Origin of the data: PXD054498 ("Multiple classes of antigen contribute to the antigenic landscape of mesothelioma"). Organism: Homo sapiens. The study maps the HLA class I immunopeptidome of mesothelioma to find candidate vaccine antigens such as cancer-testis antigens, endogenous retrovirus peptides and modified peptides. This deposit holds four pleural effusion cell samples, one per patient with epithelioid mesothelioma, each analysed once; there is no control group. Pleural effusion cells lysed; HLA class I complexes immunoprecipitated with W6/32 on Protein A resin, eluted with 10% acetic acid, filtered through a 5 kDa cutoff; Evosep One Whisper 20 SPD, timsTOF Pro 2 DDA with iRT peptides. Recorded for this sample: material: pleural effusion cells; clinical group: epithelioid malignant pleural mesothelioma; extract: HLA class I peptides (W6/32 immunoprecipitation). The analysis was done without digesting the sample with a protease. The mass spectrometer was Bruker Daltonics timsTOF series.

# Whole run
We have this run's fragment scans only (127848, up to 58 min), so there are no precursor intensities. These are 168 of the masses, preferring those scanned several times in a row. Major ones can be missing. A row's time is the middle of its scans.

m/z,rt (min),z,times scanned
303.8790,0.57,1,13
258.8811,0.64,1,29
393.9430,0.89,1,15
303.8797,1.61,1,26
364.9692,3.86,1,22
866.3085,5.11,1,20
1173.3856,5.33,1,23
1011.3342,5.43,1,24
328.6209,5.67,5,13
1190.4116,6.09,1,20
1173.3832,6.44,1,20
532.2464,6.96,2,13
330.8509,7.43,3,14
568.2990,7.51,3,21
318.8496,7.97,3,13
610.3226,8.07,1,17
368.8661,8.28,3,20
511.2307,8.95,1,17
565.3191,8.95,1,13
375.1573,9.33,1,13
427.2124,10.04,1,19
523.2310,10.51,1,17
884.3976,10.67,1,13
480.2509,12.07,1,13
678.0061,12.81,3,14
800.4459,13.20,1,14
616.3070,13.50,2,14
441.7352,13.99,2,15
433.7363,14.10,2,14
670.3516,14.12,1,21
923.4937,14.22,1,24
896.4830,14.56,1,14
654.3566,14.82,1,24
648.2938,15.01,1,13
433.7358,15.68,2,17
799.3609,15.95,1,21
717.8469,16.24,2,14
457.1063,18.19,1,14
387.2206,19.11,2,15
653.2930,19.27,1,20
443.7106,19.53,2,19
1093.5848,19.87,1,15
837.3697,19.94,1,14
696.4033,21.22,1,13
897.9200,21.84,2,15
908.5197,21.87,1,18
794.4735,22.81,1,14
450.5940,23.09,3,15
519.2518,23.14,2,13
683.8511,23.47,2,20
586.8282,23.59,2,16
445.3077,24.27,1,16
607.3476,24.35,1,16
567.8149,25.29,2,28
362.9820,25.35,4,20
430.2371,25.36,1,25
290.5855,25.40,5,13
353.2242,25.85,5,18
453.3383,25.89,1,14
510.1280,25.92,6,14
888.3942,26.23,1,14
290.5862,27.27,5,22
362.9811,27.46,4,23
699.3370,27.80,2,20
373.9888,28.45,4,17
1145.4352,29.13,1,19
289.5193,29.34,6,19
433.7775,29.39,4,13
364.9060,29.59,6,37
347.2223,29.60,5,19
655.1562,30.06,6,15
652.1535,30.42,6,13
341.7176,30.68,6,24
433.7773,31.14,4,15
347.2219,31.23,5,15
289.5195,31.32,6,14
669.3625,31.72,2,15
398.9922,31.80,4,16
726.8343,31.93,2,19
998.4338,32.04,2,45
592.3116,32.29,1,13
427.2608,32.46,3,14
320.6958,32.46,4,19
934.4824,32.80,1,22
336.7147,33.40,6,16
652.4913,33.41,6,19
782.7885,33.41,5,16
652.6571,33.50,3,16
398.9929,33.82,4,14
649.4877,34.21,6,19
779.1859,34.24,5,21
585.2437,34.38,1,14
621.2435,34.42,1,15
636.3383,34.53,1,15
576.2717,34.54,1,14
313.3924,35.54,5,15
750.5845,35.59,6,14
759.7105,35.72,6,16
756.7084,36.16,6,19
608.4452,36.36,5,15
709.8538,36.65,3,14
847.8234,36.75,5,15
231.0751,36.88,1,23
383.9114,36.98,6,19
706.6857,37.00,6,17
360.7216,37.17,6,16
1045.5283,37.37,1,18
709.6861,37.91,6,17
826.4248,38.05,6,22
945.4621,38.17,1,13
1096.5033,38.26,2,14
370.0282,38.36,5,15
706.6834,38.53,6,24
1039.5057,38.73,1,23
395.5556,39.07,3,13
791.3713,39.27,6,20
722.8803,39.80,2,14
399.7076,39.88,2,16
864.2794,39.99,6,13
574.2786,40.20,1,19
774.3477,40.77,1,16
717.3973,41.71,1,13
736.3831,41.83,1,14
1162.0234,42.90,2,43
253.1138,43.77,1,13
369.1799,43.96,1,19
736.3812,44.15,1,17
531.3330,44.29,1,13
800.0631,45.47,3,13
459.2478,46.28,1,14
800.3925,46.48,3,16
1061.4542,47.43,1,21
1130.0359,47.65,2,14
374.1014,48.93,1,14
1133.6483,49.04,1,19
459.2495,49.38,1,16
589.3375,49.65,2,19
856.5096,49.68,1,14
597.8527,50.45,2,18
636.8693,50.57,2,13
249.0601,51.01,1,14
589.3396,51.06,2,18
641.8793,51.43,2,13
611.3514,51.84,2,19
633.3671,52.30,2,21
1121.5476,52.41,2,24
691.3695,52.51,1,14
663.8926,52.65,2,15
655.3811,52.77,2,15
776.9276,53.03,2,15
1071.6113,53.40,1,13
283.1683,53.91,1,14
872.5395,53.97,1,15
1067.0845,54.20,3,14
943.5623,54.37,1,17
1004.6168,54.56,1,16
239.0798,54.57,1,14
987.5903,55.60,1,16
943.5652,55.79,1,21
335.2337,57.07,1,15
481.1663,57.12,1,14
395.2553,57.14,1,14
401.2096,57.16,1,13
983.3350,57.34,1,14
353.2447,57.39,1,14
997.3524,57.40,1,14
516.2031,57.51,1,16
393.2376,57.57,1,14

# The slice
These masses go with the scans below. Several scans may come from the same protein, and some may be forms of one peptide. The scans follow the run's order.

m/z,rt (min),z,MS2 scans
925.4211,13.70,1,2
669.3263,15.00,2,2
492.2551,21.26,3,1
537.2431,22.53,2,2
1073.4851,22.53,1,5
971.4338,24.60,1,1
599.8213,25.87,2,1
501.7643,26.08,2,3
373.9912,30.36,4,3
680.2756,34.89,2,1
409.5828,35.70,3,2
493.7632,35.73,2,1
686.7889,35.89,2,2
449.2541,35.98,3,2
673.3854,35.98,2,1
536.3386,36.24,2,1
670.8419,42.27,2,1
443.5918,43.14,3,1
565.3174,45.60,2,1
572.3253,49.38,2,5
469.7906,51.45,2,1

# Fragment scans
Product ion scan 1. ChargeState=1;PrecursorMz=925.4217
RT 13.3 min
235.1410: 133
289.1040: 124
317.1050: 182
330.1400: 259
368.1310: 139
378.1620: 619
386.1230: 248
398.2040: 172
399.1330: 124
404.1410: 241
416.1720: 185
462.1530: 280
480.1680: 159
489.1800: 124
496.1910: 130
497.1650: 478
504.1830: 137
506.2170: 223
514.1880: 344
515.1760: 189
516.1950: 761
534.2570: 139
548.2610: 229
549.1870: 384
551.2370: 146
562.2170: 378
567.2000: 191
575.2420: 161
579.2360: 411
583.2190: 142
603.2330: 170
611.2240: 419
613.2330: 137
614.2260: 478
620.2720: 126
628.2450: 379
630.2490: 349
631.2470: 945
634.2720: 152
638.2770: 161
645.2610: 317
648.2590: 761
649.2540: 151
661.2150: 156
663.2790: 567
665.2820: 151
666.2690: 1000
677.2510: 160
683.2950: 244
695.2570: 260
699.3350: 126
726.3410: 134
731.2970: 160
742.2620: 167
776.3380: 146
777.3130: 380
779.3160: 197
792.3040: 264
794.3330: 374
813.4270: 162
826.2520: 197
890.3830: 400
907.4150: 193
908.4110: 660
Candidates, best first:
- VYDSNSQL, probability 99%
From: MAP kinase-activating death domain protein (MADD, Q8WXG6)
Ion assignments: 235.14 a2, 317.11 DSN internal, 330.14 NSQ internal, 378.16 b3, 404.14 DSNS internal, 480.17 YDSN internal, 548.26 y5, 551.24 a5, 562.22 b5-NH3, 579.24 b5, 638.28 a6, 648.26 b6-H2O, 649.25 b6-H2O isotope, 663.28 y6, 666.27 b6, 794.33 b7, 907.42 precursor-H2O

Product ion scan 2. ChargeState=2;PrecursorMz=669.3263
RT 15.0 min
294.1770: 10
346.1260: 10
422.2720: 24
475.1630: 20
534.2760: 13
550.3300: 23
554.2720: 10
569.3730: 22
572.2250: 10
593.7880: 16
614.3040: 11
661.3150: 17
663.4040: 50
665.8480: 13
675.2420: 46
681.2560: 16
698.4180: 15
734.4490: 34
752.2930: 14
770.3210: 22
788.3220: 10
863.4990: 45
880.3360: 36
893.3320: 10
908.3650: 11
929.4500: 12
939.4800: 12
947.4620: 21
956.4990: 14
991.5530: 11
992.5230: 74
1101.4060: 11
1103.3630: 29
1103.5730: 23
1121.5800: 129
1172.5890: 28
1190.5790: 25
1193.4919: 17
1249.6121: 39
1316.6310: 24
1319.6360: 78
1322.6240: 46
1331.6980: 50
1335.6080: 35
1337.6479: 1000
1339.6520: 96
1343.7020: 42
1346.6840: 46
Candidates, best first:
- SEEEEALQKKF, probability 99%
From: Negative elongation factor E (NELFE, P18615)
Ion assignments: 294.18 y2, 346.13 b3, 422.27 y3, 475.16 b4, 550.33 y4, 663.40 y5, 675.24 b6, 734.45 y6, 770.32 b7-H2O, 788.32 b7, 863.50 y7, 992.52 y8, 1103.57 y9-H2O, 1121.58 y9, 1172.59 b10, 1337.65 precursor

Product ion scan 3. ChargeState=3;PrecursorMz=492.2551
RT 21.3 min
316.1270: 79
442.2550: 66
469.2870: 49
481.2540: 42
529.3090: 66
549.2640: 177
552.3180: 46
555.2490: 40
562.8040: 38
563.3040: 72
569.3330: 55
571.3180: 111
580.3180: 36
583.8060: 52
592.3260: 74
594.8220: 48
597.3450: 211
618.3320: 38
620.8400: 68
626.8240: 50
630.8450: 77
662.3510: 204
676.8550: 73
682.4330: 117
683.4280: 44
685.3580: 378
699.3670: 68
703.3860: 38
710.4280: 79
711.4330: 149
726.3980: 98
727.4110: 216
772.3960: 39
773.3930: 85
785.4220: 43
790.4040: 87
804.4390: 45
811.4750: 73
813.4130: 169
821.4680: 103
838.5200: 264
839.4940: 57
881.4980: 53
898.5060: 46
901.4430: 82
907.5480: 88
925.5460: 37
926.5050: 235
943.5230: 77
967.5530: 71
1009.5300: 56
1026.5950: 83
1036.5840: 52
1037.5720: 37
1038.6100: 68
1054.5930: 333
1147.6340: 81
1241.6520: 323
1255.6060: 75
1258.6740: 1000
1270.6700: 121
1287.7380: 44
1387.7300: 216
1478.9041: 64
Candidates, best first:
- SEARIQQLKSEW, probability 99%
From: SUN domain-containing protein 2 (SUN2, Q9UH99)
Ion assignments: 316.13 y2-H2O, 469.29 ARIQ internal, 549.26 y4, 562.80 b10-NH3++, 571.32 b10++, 620.84 y10-H2O++, 626.82 b11-H2O++, 662.35 y5, 685.36 b6, 772.40 y6-H2O, 785.42 a7, 790.40 y6, 813.41 b7, 898.51 a8, 901.44 y7-NH3, 926.51 b8, 1026.60 a9, 1036.58 b9-H2O, 1037.57 b9-NH3, 1054.59 b9, 1241.65 y10-NH3, 1258.67 y10, 1270.67 b11, 1387.73 y11

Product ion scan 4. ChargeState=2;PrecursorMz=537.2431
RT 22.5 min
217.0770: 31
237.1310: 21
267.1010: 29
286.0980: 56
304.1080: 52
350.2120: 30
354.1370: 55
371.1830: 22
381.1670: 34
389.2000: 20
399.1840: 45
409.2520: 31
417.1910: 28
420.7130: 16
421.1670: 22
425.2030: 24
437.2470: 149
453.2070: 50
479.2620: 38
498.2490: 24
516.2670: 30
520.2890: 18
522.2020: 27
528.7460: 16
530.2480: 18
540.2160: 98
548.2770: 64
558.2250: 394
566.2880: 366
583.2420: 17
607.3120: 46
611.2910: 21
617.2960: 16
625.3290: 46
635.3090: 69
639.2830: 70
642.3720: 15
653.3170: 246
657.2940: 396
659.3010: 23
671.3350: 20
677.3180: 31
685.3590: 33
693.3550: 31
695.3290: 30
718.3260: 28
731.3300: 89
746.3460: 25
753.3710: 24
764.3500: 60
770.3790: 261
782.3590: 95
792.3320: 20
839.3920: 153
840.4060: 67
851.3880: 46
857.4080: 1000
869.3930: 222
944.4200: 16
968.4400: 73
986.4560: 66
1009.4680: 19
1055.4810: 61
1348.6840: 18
Candidates, best first:
- SESLVHESW, probability 99%
From: SUN domain-containing protein 2 (SUN2, Q9UH99)
Ion assignments: 217.08 b2, 237.13 VH internal, 267.10 HE internal, 286.10 b3-H2O, 304.11 b3, 350.21 LVH internal, 354.14 HES internal, 389.20 a4, 399.18 b4-H2O, 417.19 b4, 421.17 y3, 437.25 SLVH internal, 453.21 VHES internal, 479.26 LVHE internal, 498.25 b5-H2O, 516.27 b5, 540.22 y4-H2O, 558.23 y4, 625.33 a6, 635.31 b6-H2O, 639.28 y5-H2O, 653.32 b6, 657.29 y5, 764.35 b7-H2O, 770.38 y6, 782.36 b7, 839.39 y7-H2O, 840.41 y7-H2O isotope, 851.39 b8-H2O, 857.41 y7, 869.39 b8, 968.44 y8-H2O, 986.46 y8

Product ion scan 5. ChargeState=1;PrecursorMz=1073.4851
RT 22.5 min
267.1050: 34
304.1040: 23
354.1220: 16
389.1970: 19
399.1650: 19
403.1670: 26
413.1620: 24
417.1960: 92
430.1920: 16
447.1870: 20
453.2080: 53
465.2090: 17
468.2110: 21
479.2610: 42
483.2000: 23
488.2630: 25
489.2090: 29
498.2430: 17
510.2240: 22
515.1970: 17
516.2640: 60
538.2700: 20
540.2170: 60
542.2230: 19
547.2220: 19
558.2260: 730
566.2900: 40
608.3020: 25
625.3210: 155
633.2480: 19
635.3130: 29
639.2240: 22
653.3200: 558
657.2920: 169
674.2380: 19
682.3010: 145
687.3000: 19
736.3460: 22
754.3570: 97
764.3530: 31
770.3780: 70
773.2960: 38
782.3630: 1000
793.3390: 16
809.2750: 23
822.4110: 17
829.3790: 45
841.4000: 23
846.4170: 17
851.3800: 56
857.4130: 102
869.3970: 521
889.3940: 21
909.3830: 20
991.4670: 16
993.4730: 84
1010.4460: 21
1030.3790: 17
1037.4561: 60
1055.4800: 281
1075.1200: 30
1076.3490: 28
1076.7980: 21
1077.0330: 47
Same neutral mass as scan 4, at another charge and at about the same time. The peaks in common include that scan's b5, b6, b7, b8, y4, y5, y6 and y7.
Candidates, best first:
- SESLVHESW, probability 99%
From: SUN domain-containing protein 2 (SUN2, Q9UH99)
Ion assignments: 267.11 HE internal, 389.20 a4, 417.20 b4, 453.21 VHES internal, 479.26 LVHE internal, 488.26 a5, 516.26 b5, 540.22 y4-H2O, 558.23 y4, 625.32 a6, 635.31 b6-H2O, 653.32 b6, 657.29 y5, 764.35 b7-H2O, 770.38 y6, 782.36 b7, 841.40 a8, 851.38 b8-H2O, 857.41 y7, 869.40 b8, 1055.48 precursor-H2O

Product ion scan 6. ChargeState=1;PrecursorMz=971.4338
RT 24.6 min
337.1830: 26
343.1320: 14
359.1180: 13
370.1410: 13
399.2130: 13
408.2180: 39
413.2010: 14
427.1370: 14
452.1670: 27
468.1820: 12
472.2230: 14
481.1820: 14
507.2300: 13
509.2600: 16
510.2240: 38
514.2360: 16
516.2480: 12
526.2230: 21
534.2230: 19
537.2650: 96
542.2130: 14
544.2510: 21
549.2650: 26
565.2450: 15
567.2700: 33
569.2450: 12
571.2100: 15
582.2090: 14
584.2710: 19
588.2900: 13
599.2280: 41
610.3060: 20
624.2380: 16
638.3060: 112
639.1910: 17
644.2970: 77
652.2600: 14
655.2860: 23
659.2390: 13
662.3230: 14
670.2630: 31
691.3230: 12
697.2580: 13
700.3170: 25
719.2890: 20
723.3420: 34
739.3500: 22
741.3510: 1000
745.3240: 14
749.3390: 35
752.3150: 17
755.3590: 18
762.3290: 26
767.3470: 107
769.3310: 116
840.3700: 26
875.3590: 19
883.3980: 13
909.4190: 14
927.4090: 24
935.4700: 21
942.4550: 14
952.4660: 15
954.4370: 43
Candidates, best first:
- TEPPAAAEW, probability 99%
From: Zinc finger SWIM domain-containing protein 8 (ZSWIM8, A7E2V4)
Ion assignments: 337.18 PPAA internal, 408.22 PPAAA internal, 537.27 PPAAAE internal, 549.27 b6-H2O, 567.27 b6, 610.31 a7, 638.31 b7, 644.30 y6, 723.34 y7-H2O, 739.35 a8, 741.35 y7, 749.34 b8-H2O, 767.35 b8

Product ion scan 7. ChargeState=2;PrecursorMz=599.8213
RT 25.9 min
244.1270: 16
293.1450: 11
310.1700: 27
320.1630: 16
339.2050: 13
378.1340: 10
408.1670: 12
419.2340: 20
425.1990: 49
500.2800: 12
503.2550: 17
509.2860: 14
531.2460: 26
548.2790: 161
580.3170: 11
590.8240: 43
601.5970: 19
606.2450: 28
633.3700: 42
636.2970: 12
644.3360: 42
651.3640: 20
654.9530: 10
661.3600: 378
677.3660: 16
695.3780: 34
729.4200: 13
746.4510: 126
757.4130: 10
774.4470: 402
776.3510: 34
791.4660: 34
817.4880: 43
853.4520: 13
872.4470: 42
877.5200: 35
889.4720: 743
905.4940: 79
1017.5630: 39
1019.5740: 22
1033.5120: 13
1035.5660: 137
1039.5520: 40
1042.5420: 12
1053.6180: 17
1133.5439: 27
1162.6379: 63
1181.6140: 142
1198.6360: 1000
Candidates, best first:
- RYVELLDKY, probability 99%
From: AP-1 complex subunit sigma-1A (AP1S1, P61966) (or a close relative)
Ion assignments: 244.13 DK internal, 293.15 y2-NH3, 310.17 y2, 320.16 b2, 408.17 y3-NH3, 419.23 b3, 425.20 y3, 500.28 b8-H2O++, 509.29 b8++, 531.25 b4-NH3, 548.28 b4, 590.82 precursor-H2O++, 633.37 a5, 644.34 b5-NH3, 651.36 y5, 661.36 b5, 746.45 a6, 757.41 b6-NH3, 774.45 b6, 872.45 b7-NH3, 889.47 b7, 1017.56 b8, 1042.54 y8, 1198.64 precursor

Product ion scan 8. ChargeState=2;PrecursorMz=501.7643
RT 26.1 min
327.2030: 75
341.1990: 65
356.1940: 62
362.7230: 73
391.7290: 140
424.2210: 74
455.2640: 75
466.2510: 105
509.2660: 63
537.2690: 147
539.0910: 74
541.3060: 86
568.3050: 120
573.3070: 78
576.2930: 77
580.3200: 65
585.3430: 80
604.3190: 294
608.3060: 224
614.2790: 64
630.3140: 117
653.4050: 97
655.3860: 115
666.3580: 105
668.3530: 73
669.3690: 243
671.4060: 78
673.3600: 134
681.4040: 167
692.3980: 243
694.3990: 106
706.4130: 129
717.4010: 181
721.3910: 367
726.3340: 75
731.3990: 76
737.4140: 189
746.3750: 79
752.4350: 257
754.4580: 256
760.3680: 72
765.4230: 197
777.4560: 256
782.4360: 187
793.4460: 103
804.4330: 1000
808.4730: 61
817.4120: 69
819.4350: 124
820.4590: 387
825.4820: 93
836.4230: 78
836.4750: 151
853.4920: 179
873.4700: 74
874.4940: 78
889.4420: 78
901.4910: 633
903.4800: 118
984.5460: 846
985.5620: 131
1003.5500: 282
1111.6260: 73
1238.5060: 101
Candidates, best first:
- TPSIRNLAM, probability 90%
From: E3 ubiquitin-protein ligase SIAH2 (SIAH2, O43255)
Ion assignments: 391.73 b7++, 455.26 RNLA internal, 604.32 y5, 669.37 b6, 681.40 PSIRNL internal, 717.40 y6, 754.46 a7, 765.42 b7-NH3, 782.44 b7, 804.43 y7, 825.48 a8, 836.48 b8-NH3, 853.49 b8, 901.49 y8

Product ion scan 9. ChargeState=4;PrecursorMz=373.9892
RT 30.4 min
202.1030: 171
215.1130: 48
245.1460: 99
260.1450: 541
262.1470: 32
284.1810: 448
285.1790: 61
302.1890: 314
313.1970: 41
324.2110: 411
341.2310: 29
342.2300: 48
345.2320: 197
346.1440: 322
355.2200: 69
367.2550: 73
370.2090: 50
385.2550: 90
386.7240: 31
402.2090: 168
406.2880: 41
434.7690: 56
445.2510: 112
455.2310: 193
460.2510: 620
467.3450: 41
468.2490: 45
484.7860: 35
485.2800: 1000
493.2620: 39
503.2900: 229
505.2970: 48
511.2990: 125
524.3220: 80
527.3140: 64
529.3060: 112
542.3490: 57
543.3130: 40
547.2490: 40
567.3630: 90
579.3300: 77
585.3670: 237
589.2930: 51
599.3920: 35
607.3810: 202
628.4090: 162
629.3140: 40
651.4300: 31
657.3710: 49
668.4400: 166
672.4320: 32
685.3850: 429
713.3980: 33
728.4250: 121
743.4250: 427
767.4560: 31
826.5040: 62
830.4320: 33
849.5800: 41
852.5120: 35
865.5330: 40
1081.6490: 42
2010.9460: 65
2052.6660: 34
Candidates, best first: no peptide assigned

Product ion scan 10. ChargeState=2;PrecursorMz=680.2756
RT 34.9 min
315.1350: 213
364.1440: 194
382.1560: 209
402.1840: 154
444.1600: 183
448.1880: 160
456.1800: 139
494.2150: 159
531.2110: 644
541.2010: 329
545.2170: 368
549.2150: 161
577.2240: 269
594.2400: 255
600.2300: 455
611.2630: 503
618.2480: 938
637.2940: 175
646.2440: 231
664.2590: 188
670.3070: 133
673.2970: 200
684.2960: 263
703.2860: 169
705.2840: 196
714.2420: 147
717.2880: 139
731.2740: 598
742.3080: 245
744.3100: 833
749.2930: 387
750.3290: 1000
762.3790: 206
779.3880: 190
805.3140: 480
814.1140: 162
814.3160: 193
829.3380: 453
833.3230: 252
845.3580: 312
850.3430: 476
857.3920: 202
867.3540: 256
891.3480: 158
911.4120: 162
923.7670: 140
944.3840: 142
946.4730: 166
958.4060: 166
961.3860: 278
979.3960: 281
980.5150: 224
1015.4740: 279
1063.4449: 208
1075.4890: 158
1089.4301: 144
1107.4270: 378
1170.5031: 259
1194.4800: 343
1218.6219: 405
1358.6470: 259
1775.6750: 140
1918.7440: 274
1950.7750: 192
Candidates, best first:
- SEWQSMTQESF, probability 99%
From: SUN domain-containing protein 2 (SUN2, Q9UH99)
Ion assignments: 364.14 y3-H2O, 382.16 y3, 448.19 QSMT internal, 531.21 b4, 594.24 y5-NH3, 600.23 b5-H2O, 611.26 y5, 618.25 b5, 731.27 b6-H2O, 742.31 y6, 749.29 b6, 829.34 y7, 833.32 b7-NH3, 850.34 b7, 961.39 b8-NH3, 1089.43 b9-H2O, 1107.43 b9, 1194.48 b10

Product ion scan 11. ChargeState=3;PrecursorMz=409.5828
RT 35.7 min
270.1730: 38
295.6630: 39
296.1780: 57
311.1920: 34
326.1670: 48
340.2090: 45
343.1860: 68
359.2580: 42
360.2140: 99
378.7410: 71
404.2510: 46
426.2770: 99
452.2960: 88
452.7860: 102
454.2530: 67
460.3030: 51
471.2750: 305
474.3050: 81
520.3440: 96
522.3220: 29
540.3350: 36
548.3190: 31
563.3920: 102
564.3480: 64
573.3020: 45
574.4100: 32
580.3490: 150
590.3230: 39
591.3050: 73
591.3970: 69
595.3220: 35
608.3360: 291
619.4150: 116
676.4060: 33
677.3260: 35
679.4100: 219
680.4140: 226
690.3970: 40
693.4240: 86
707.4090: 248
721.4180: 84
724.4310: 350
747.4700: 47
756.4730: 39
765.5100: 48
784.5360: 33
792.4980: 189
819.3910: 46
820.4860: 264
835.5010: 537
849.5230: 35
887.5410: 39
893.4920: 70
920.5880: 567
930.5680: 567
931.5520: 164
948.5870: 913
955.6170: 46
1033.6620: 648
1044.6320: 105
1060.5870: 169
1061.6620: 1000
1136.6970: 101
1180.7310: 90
Candidates, best first:
- RWKHVKLLF, probability 99%
From: Sorting nexin-20 (SNX20, Q7Z614)
Ion assignments: 295.66 b4-H2O++, 343.19 b2, 378.74 y6++, 454.25 b3-NH3, 471.28 b3, 520.34 y4, 580.35 a4, 590.32 b4-H2O, 591.31 b4-NH3, 608.34 b4, 619.42 y5, 679.41 a5, 707.41 b5, 756.47 y6, 835.50 b6, 920.59 a7, 930.57 b7-H2O, 931.55 b7-NH3, 948.59 b7, 1033.66 a8, 1044.63 b8-NH3, 1061.66 b8

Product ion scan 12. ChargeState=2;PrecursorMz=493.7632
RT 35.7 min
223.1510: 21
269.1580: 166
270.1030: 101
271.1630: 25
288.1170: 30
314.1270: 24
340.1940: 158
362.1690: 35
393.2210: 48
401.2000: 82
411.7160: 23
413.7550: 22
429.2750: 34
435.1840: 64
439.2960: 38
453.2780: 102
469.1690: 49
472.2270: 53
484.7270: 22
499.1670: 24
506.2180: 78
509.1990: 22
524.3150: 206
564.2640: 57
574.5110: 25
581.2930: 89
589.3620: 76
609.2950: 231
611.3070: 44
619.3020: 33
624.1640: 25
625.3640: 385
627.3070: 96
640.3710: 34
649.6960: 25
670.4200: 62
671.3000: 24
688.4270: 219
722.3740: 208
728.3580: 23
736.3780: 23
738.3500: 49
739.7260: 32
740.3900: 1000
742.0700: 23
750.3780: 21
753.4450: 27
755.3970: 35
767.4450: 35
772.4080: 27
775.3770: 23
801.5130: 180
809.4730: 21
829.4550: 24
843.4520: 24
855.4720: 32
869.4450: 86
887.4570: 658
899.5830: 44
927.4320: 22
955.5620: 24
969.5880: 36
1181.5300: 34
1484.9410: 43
Candidates, best first:
- VFDTAIAHL, probability 99%
From: E3 ubiquitin-protein ligase SIAH2 (SIAH2, O43255)
Ion assignments: 269.16 y2, 270.10 DTA-H2O internal, 288.12 DTA internal, 340.19 y3, 362.17 b3, 393.22 AIAH internal, 401.20 DTAI internal, 435.18 FDTA internal, 453.28 y4, 524.32 y5, 625.36 y6, 722.37 y7-H2O, 740.39 y7, 869.45 y8-H2O, 887.46 y8

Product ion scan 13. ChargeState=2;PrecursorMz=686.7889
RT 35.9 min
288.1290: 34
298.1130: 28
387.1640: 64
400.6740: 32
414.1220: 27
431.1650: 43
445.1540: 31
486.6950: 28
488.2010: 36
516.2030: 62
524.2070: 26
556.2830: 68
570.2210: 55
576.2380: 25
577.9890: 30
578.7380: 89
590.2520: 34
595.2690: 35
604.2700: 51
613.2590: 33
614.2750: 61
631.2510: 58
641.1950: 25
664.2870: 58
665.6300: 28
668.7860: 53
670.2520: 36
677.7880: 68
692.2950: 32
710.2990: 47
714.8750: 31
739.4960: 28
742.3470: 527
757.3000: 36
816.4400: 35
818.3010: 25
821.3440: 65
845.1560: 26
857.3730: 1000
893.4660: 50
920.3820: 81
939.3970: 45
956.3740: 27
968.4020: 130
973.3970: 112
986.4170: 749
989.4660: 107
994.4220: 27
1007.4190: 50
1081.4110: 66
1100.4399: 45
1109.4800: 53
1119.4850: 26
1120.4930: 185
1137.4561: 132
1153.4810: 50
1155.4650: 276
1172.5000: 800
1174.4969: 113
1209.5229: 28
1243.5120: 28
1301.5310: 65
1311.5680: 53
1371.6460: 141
Candidates, best first:
- AEWEDGERFSF, probability 99%
From: Zinc finger SWIM domain-containing protein 8 (ZSWIM8, A7E2V4)
Ion assignments: 387.16 b3, 516.20 b4, 556.28 y4, 670.25 b6-H2O, 677.79 precursor-H2O++, 742.35 y6, 857.37 y7, 956.37 b8-NH3, 968.40 y8-H2O, 973.40 b8, 986.42 y8, 1155.47 y9-NH3, 1172.50 y9, 1301.53 y10

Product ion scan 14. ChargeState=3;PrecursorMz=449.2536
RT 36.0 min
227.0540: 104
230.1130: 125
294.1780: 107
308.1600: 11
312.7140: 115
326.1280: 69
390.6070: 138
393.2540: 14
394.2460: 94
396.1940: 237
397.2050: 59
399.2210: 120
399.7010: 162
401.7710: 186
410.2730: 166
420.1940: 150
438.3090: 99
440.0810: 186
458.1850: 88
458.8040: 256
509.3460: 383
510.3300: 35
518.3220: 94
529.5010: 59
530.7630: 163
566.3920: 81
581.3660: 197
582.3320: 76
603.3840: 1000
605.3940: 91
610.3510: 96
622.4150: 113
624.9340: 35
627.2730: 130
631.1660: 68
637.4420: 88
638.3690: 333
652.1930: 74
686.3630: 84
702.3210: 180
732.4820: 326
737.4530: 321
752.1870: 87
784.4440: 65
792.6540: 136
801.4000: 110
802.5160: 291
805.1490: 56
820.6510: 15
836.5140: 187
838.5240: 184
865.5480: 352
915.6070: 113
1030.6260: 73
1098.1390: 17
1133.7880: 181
Candidates, best first:
- SEVDLAKPLVKF, probability 90%
From: Programmed cell death 6-interacting protein (PDCD6IP, Q8WUM4)
Ion assignments: 294.18 y2, 393.25 y3, 399.22 VDLA internal, 401.77 y7++, 410.27 LAKP internal, 438.31 KPLV internal, 582.33 b11-NH3++, 603.38 y5, 802.52 y7, 915.61 y8, 1030.63 y9

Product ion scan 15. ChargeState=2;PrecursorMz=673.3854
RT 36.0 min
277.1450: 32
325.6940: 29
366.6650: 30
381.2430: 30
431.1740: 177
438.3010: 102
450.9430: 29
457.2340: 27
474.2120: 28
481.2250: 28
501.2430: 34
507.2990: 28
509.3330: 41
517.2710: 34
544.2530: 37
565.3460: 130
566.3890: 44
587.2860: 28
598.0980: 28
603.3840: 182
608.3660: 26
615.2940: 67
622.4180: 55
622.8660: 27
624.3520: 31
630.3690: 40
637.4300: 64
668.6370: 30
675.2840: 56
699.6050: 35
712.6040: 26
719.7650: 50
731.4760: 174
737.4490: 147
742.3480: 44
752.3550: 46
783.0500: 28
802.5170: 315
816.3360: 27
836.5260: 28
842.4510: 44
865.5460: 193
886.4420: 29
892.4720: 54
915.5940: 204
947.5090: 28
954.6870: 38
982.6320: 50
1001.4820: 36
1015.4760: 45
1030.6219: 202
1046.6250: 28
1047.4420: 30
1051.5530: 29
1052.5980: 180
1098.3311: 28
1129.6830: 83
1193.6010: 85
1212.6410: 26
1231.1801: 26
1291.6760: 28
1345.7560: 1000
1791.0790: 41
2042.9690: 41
Same neutral mass as scan 14, at another charge and at about the same time. The peaks in common include scan 14's y5, y7, y8 and y9.
Candidates, best first:
- SEVDLAKPLVKF, probability 99%
From: Programmed cell death 6-interacting protein (PDCD6IP, Q8WUM4)
Ion assignments: 431.17 b4, 438.30 KPLV internal, 507.30 y9-NH3++, 544.25 b5, 565.35 y10++, 603.38 y5, 615.29 b6, 731.48 y6, 802.52 y7, 915.59 y8, 1030.62 y9, 1052.60 b10, 1129.68 y10, 1345.76 precursor

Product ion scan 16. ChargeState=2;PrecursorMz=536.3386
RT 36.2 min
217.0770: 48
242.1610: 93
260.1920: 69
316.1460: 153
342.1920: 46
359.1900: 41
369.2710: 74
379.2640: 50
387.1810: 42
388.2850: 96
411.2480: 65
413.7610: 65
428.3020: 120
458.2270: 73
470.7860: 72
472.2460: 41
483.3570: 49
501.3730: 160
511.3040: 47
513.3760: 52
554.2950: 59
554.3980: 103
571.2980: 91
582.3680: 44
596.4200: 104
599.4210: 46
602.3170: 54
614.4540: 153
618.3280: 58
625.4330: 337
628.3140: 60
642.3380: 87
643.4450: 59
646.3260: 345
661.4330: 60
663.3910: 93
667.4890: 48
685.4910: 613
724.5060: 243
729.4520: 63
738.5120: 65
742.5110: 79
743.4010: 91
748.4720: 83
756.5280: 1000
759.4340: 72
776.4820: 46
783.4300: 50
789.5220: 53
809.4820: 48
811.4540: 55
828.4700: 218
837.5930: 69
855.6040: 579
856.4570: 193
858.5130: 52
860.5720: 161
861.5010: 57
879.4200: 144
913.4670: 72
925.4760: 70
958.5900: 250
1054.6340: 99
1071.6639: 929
Candidates, best first:
- SEVAALLKKI, probability 99%
From: Zinc finger SWIM domain-containing protein 8 (ZSWIM8, A7E2V4)
Ion assignments: 217.08 b2, 260.19 y2, 316.15 b3, 359.19 a4, 387.18 b4, 388.29 y3, 428.30 y8++, 458.23 b5, 470.79 b9++, 483.36 y4-H2O, 501.37 y4, 571.30 b6, 614.45 y5, 685.49 y6, 756.53 y7, 855.60 y8, 1071.66 precursor

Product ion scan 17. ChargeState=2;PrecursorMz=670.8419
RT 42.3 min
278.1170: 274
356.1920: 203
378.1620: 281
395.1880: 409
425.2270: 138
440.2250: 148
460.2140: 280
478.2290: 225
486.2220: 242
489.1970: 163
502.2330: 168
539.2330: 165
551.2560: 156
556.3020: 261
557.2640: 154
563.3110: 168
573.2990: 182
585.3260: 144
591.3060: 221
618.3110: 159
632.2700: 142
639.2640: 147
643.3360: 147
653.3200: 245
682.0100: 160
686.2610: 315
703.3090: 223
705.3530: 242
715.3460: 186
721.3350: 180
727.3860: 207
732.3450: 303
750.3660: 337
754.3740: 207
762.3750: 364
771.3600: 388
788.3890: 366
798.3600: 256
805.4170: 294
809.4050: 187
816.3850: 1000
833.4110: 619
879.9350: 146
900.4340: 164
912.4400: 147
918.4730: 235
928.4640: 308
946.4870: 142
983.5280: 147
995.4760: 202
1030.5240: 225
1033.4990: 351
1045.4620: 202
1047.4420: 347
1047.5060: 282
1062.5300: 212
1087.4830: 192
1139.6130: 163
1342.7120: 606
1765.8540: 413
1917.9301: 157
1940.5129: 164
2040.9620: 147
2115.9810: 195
Candidates, best first:
- IYNSINGAITQF, probability 99%
From: Zinc finger protein RFP (TRIM27, P14373)
Ion assignments: 356.19 INGA internal, 378.16 y3-NH3, 395.19 y3, 460.21 b4-H2O, 478.23 b4, 563.31 a5, 573.30 b5-H2O, 591.31 b5, 618.31 y6-H2O, 705.35 b6, 732.35 y7-H2O, 750.37 y7, 762.38 b7, 805.42 a8, 816.39 b8-NH3, 833.41 b8, 928.46 b9-H2O, 946.49 b9, 1030.52 b10-NH3, 1047.51 b10

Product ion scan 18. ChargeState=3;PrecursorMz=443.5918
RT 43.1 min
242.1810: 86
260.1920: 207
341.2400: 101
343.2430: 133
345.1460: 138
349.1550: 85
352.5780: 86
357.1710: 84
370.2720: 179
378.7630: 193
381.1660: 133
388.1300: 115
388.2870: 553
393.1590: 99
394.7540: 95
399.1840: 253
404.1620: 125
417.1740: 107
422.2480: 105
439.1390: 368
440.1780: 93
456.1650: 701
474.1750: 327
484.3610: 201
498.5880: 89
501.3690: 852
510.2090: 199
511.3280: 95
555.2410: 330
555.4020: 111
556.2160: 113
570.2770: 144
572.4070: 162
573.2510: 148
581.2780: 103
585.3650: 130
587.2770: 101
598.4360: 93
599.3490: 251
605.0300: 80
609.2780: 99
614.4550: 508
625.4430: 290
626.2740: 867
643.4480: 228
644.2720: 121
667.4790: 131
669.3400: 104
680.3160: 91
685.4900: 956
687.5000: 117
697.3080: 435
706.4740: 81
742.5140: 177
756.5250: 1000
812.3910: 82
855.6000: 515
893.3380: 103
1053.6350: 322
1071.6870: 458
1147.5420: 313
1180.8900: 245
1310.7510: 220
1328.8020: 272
Compared with scan 16, the neutral mass is about 257.09 Da heavier. Recurring here: scan 16's y2, y3, y4, y5, y6, y7 and y8. Moved by the same mass: that scan's b2 to 474.18 (b4 here), b3 to 573.25 (b5 here), b4 to 644.27 (b6 here).
Candidates, best first:
- QESEVAALLKKI, probability 99%
From: Zinc finger SWIM domain-containing protein 8 (ZSWIM8, A7E2V4)
Ion assignments: 242.18 y2-H2O, 260.19 y2, 343.24 y6++, 345.15 b3, 370.27 y7-NH3++, 378.76 y7++, 388.29 y3, 456.17 b4-H2O, 474.18 b4, 484.36 y4-NH3, 501.37 y4, 555.24 b5-H2O, 556.22 b5-NH3, 573.25 b5, 599.35 b11++, 614.46 y5, 626.27 b6-H2O, 644.27 b6, 685.49 y6, 697.31 b7-H2O, 756.53 y7, 855.60 y8, 1053.64 y10-H2O, 1071.69 y10

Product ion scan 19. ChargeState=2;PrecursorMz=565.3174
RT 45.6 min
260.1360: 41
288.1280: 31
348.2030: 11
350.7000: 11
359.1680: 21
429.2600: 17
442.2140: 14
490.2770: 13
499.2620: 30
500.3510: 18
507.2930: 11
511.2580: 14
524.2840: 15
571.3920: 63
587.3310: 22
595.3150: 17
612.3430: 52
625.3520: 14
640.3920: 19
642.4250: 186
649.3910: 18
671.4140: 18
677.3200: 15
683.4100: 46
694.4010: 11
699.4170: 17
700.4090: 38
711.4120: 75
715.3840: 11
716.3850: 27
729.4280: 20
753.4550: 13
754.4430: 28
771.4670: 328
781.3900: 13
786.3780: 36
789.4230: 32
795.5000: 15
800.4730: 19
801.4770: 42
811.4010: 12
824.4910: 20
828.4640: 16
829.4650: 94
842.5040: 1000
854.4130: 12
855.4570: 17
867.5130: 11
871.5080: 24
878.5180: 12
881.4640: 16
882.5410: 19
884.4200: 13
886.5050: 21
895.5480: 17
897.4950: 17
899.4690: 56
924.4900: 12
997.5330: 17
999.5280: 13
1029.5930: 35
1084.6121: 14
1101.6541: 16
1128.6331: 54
Candidates, best first:
- TWAEAARLVL, probability 99%
From: Polycomb group protein ASXL1 (ASXL1, Q8IXJ9)
Ion assignments: 260.14 a2, 288.13 b2, 359.17 b3, 500.35 y4, 571.39 y5, 642.43 y6, 753.46 y7-H2O, 754.44 y7-NH3, 771.47 y7, 786.38 b7, 824.49 y8-H2O, 842.50 y8, 881.46 b8-H2O, 899.47 b8

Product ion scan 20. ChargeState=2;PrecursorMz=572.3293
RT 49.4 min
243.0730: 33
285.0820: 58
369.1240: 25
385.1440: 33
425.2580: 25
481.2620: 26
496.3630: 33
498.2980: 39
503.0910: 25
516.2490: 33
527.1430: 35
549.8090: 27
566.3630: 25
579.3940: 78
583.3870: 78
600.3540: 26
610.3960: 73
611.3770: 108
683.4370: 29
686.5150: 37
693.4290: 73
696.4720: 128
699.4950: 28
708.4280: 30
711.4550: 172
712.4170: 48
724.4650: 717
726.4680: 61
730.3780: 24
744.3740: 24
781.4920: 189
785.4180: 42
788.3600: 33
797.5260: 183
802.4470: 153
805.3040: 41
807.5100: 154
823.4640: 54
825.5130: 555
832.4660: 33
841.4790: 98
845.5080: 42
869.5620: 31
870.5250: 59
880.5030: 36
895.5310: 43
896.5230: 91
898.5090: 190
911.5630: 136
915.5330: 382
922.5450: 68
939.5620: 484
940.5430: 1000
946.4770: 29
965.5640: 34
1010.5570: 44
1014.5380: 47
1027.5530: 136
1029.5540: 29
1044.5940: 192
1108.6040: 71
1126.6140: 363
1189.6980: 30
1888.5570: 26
Candidates, best first:
- VELRILTNW, probability 99%
From: SUN domain-containing protein 2 (SUN2, Q9UH99)
Ion assignments: 496.36 LRIL internal, 498.30 b4, 516.25 y4-NH3, 583.39 a5, 611.38 b5, 696.47 a6, 724.47 b6, 785.42 y6-NH3, 797.53 a7, 802.45 y6, 807.51 b7-H2O, 825.51 b7, 898.51 y7-NH3, 911.56 a8, 915.53 y7, 939.56 b8, 1027.55 y8-NH3

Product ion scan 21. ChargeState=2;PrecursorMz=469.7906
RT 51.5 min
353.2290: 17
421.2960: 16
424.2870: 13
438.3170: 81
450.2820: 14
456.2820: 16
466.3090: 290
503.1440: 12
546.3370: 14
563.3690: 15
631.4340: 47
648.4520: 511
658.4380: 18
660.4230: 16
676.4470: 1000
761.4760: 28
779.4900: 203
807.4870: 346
Candidates, best first:
- RPVLPLML, probability 99%
From: Zinc finger SWIM domain-containing protein 8 (ZSWIM8, A7E2V4)
Ion assignments: 353.23 b3, 438.32 a4, 466.31 b4, 546.34 b5-NH3, 563.37 b5, 648.45 a6, 658.44 b6-H2O, 676.45 b6, 779.49 a7, 807.49 b7

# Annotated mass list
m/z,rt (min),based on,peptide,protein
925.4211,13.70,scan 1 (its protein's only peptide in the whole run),VYDSNSQL,MADD (rests on one peptide)
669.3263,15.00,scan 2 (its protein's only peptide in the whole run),SEEEEALQKKF,NELFE (rests on one peptide)
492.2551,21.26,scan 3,SEARIQQLKSEW,SUN2
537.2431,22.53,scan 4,SESLVHESW,SUN2
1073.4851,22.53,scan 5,SESLVHESW,SUN2
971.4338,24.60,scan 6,TEPPAAAEW,ZSWIM8
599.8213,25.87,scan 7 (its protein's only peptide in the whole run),RYVELLDKY,AP1S1 (or a close relative) (rests on one peptide)
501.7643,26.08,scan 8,TPSIRNLAM,SIAH2
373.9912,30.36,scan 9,unknown,-
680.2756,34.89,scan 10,SEWQSMTQESF,SUN2
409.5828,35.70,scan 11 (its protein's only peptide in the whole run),RWKHVKLLF,SNX20 (rests on one peptide)
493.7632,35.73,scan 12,VFDTAIAHL,SIAH2
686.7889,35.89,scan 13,AEWEDGERFSF,ZSWIM8
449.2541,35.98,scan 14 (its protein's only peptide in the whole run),SEVDLAKPLVKF,PDCD6IP (rests on one peptide)
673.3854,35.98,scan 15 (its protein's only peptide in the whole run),SEVDLAKPLVKF,PDCD6IP (rests on one peptide)
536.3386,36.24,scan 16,SEVAALLKKI,ZSWIM8
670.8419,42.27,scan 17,IYNSINGAITQF,TRIM27
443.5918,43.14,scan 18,QESEVAALLKKI,ZSWIM8
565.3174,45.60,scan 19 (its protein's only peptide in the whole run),TWAEAARLVL,ASXL1 (rests on one peptide)
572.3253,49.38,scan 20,VELRILTNW,SUN2
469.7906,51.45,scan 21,RPVLPLML,ZSWIM8

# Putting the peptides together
- Scans 3, 4, 5, 10 and 20: 4 peptides of SUN domain-containing protein 2 (SUN2, Q9UH99). These scans cover residues 71-79, 384-403 and 690-698 of its 717 residues.
- Scans 6, 13, 16, 18 and 21: 5 peptides of Zinc finger SWIM domain-containing protein 8 (ZSWIM8, A7E2V4). These scans cover residues 6-16, 324-332, 881-892 and 918-925 of its 1837 residues.
- Scans 8 and 12: 2 peptides of E3 ubiquitin-protein ligase SIAH2 (SIAH2, O43255). These scans cover residues 119-127 and 298-306 of its 324 residues.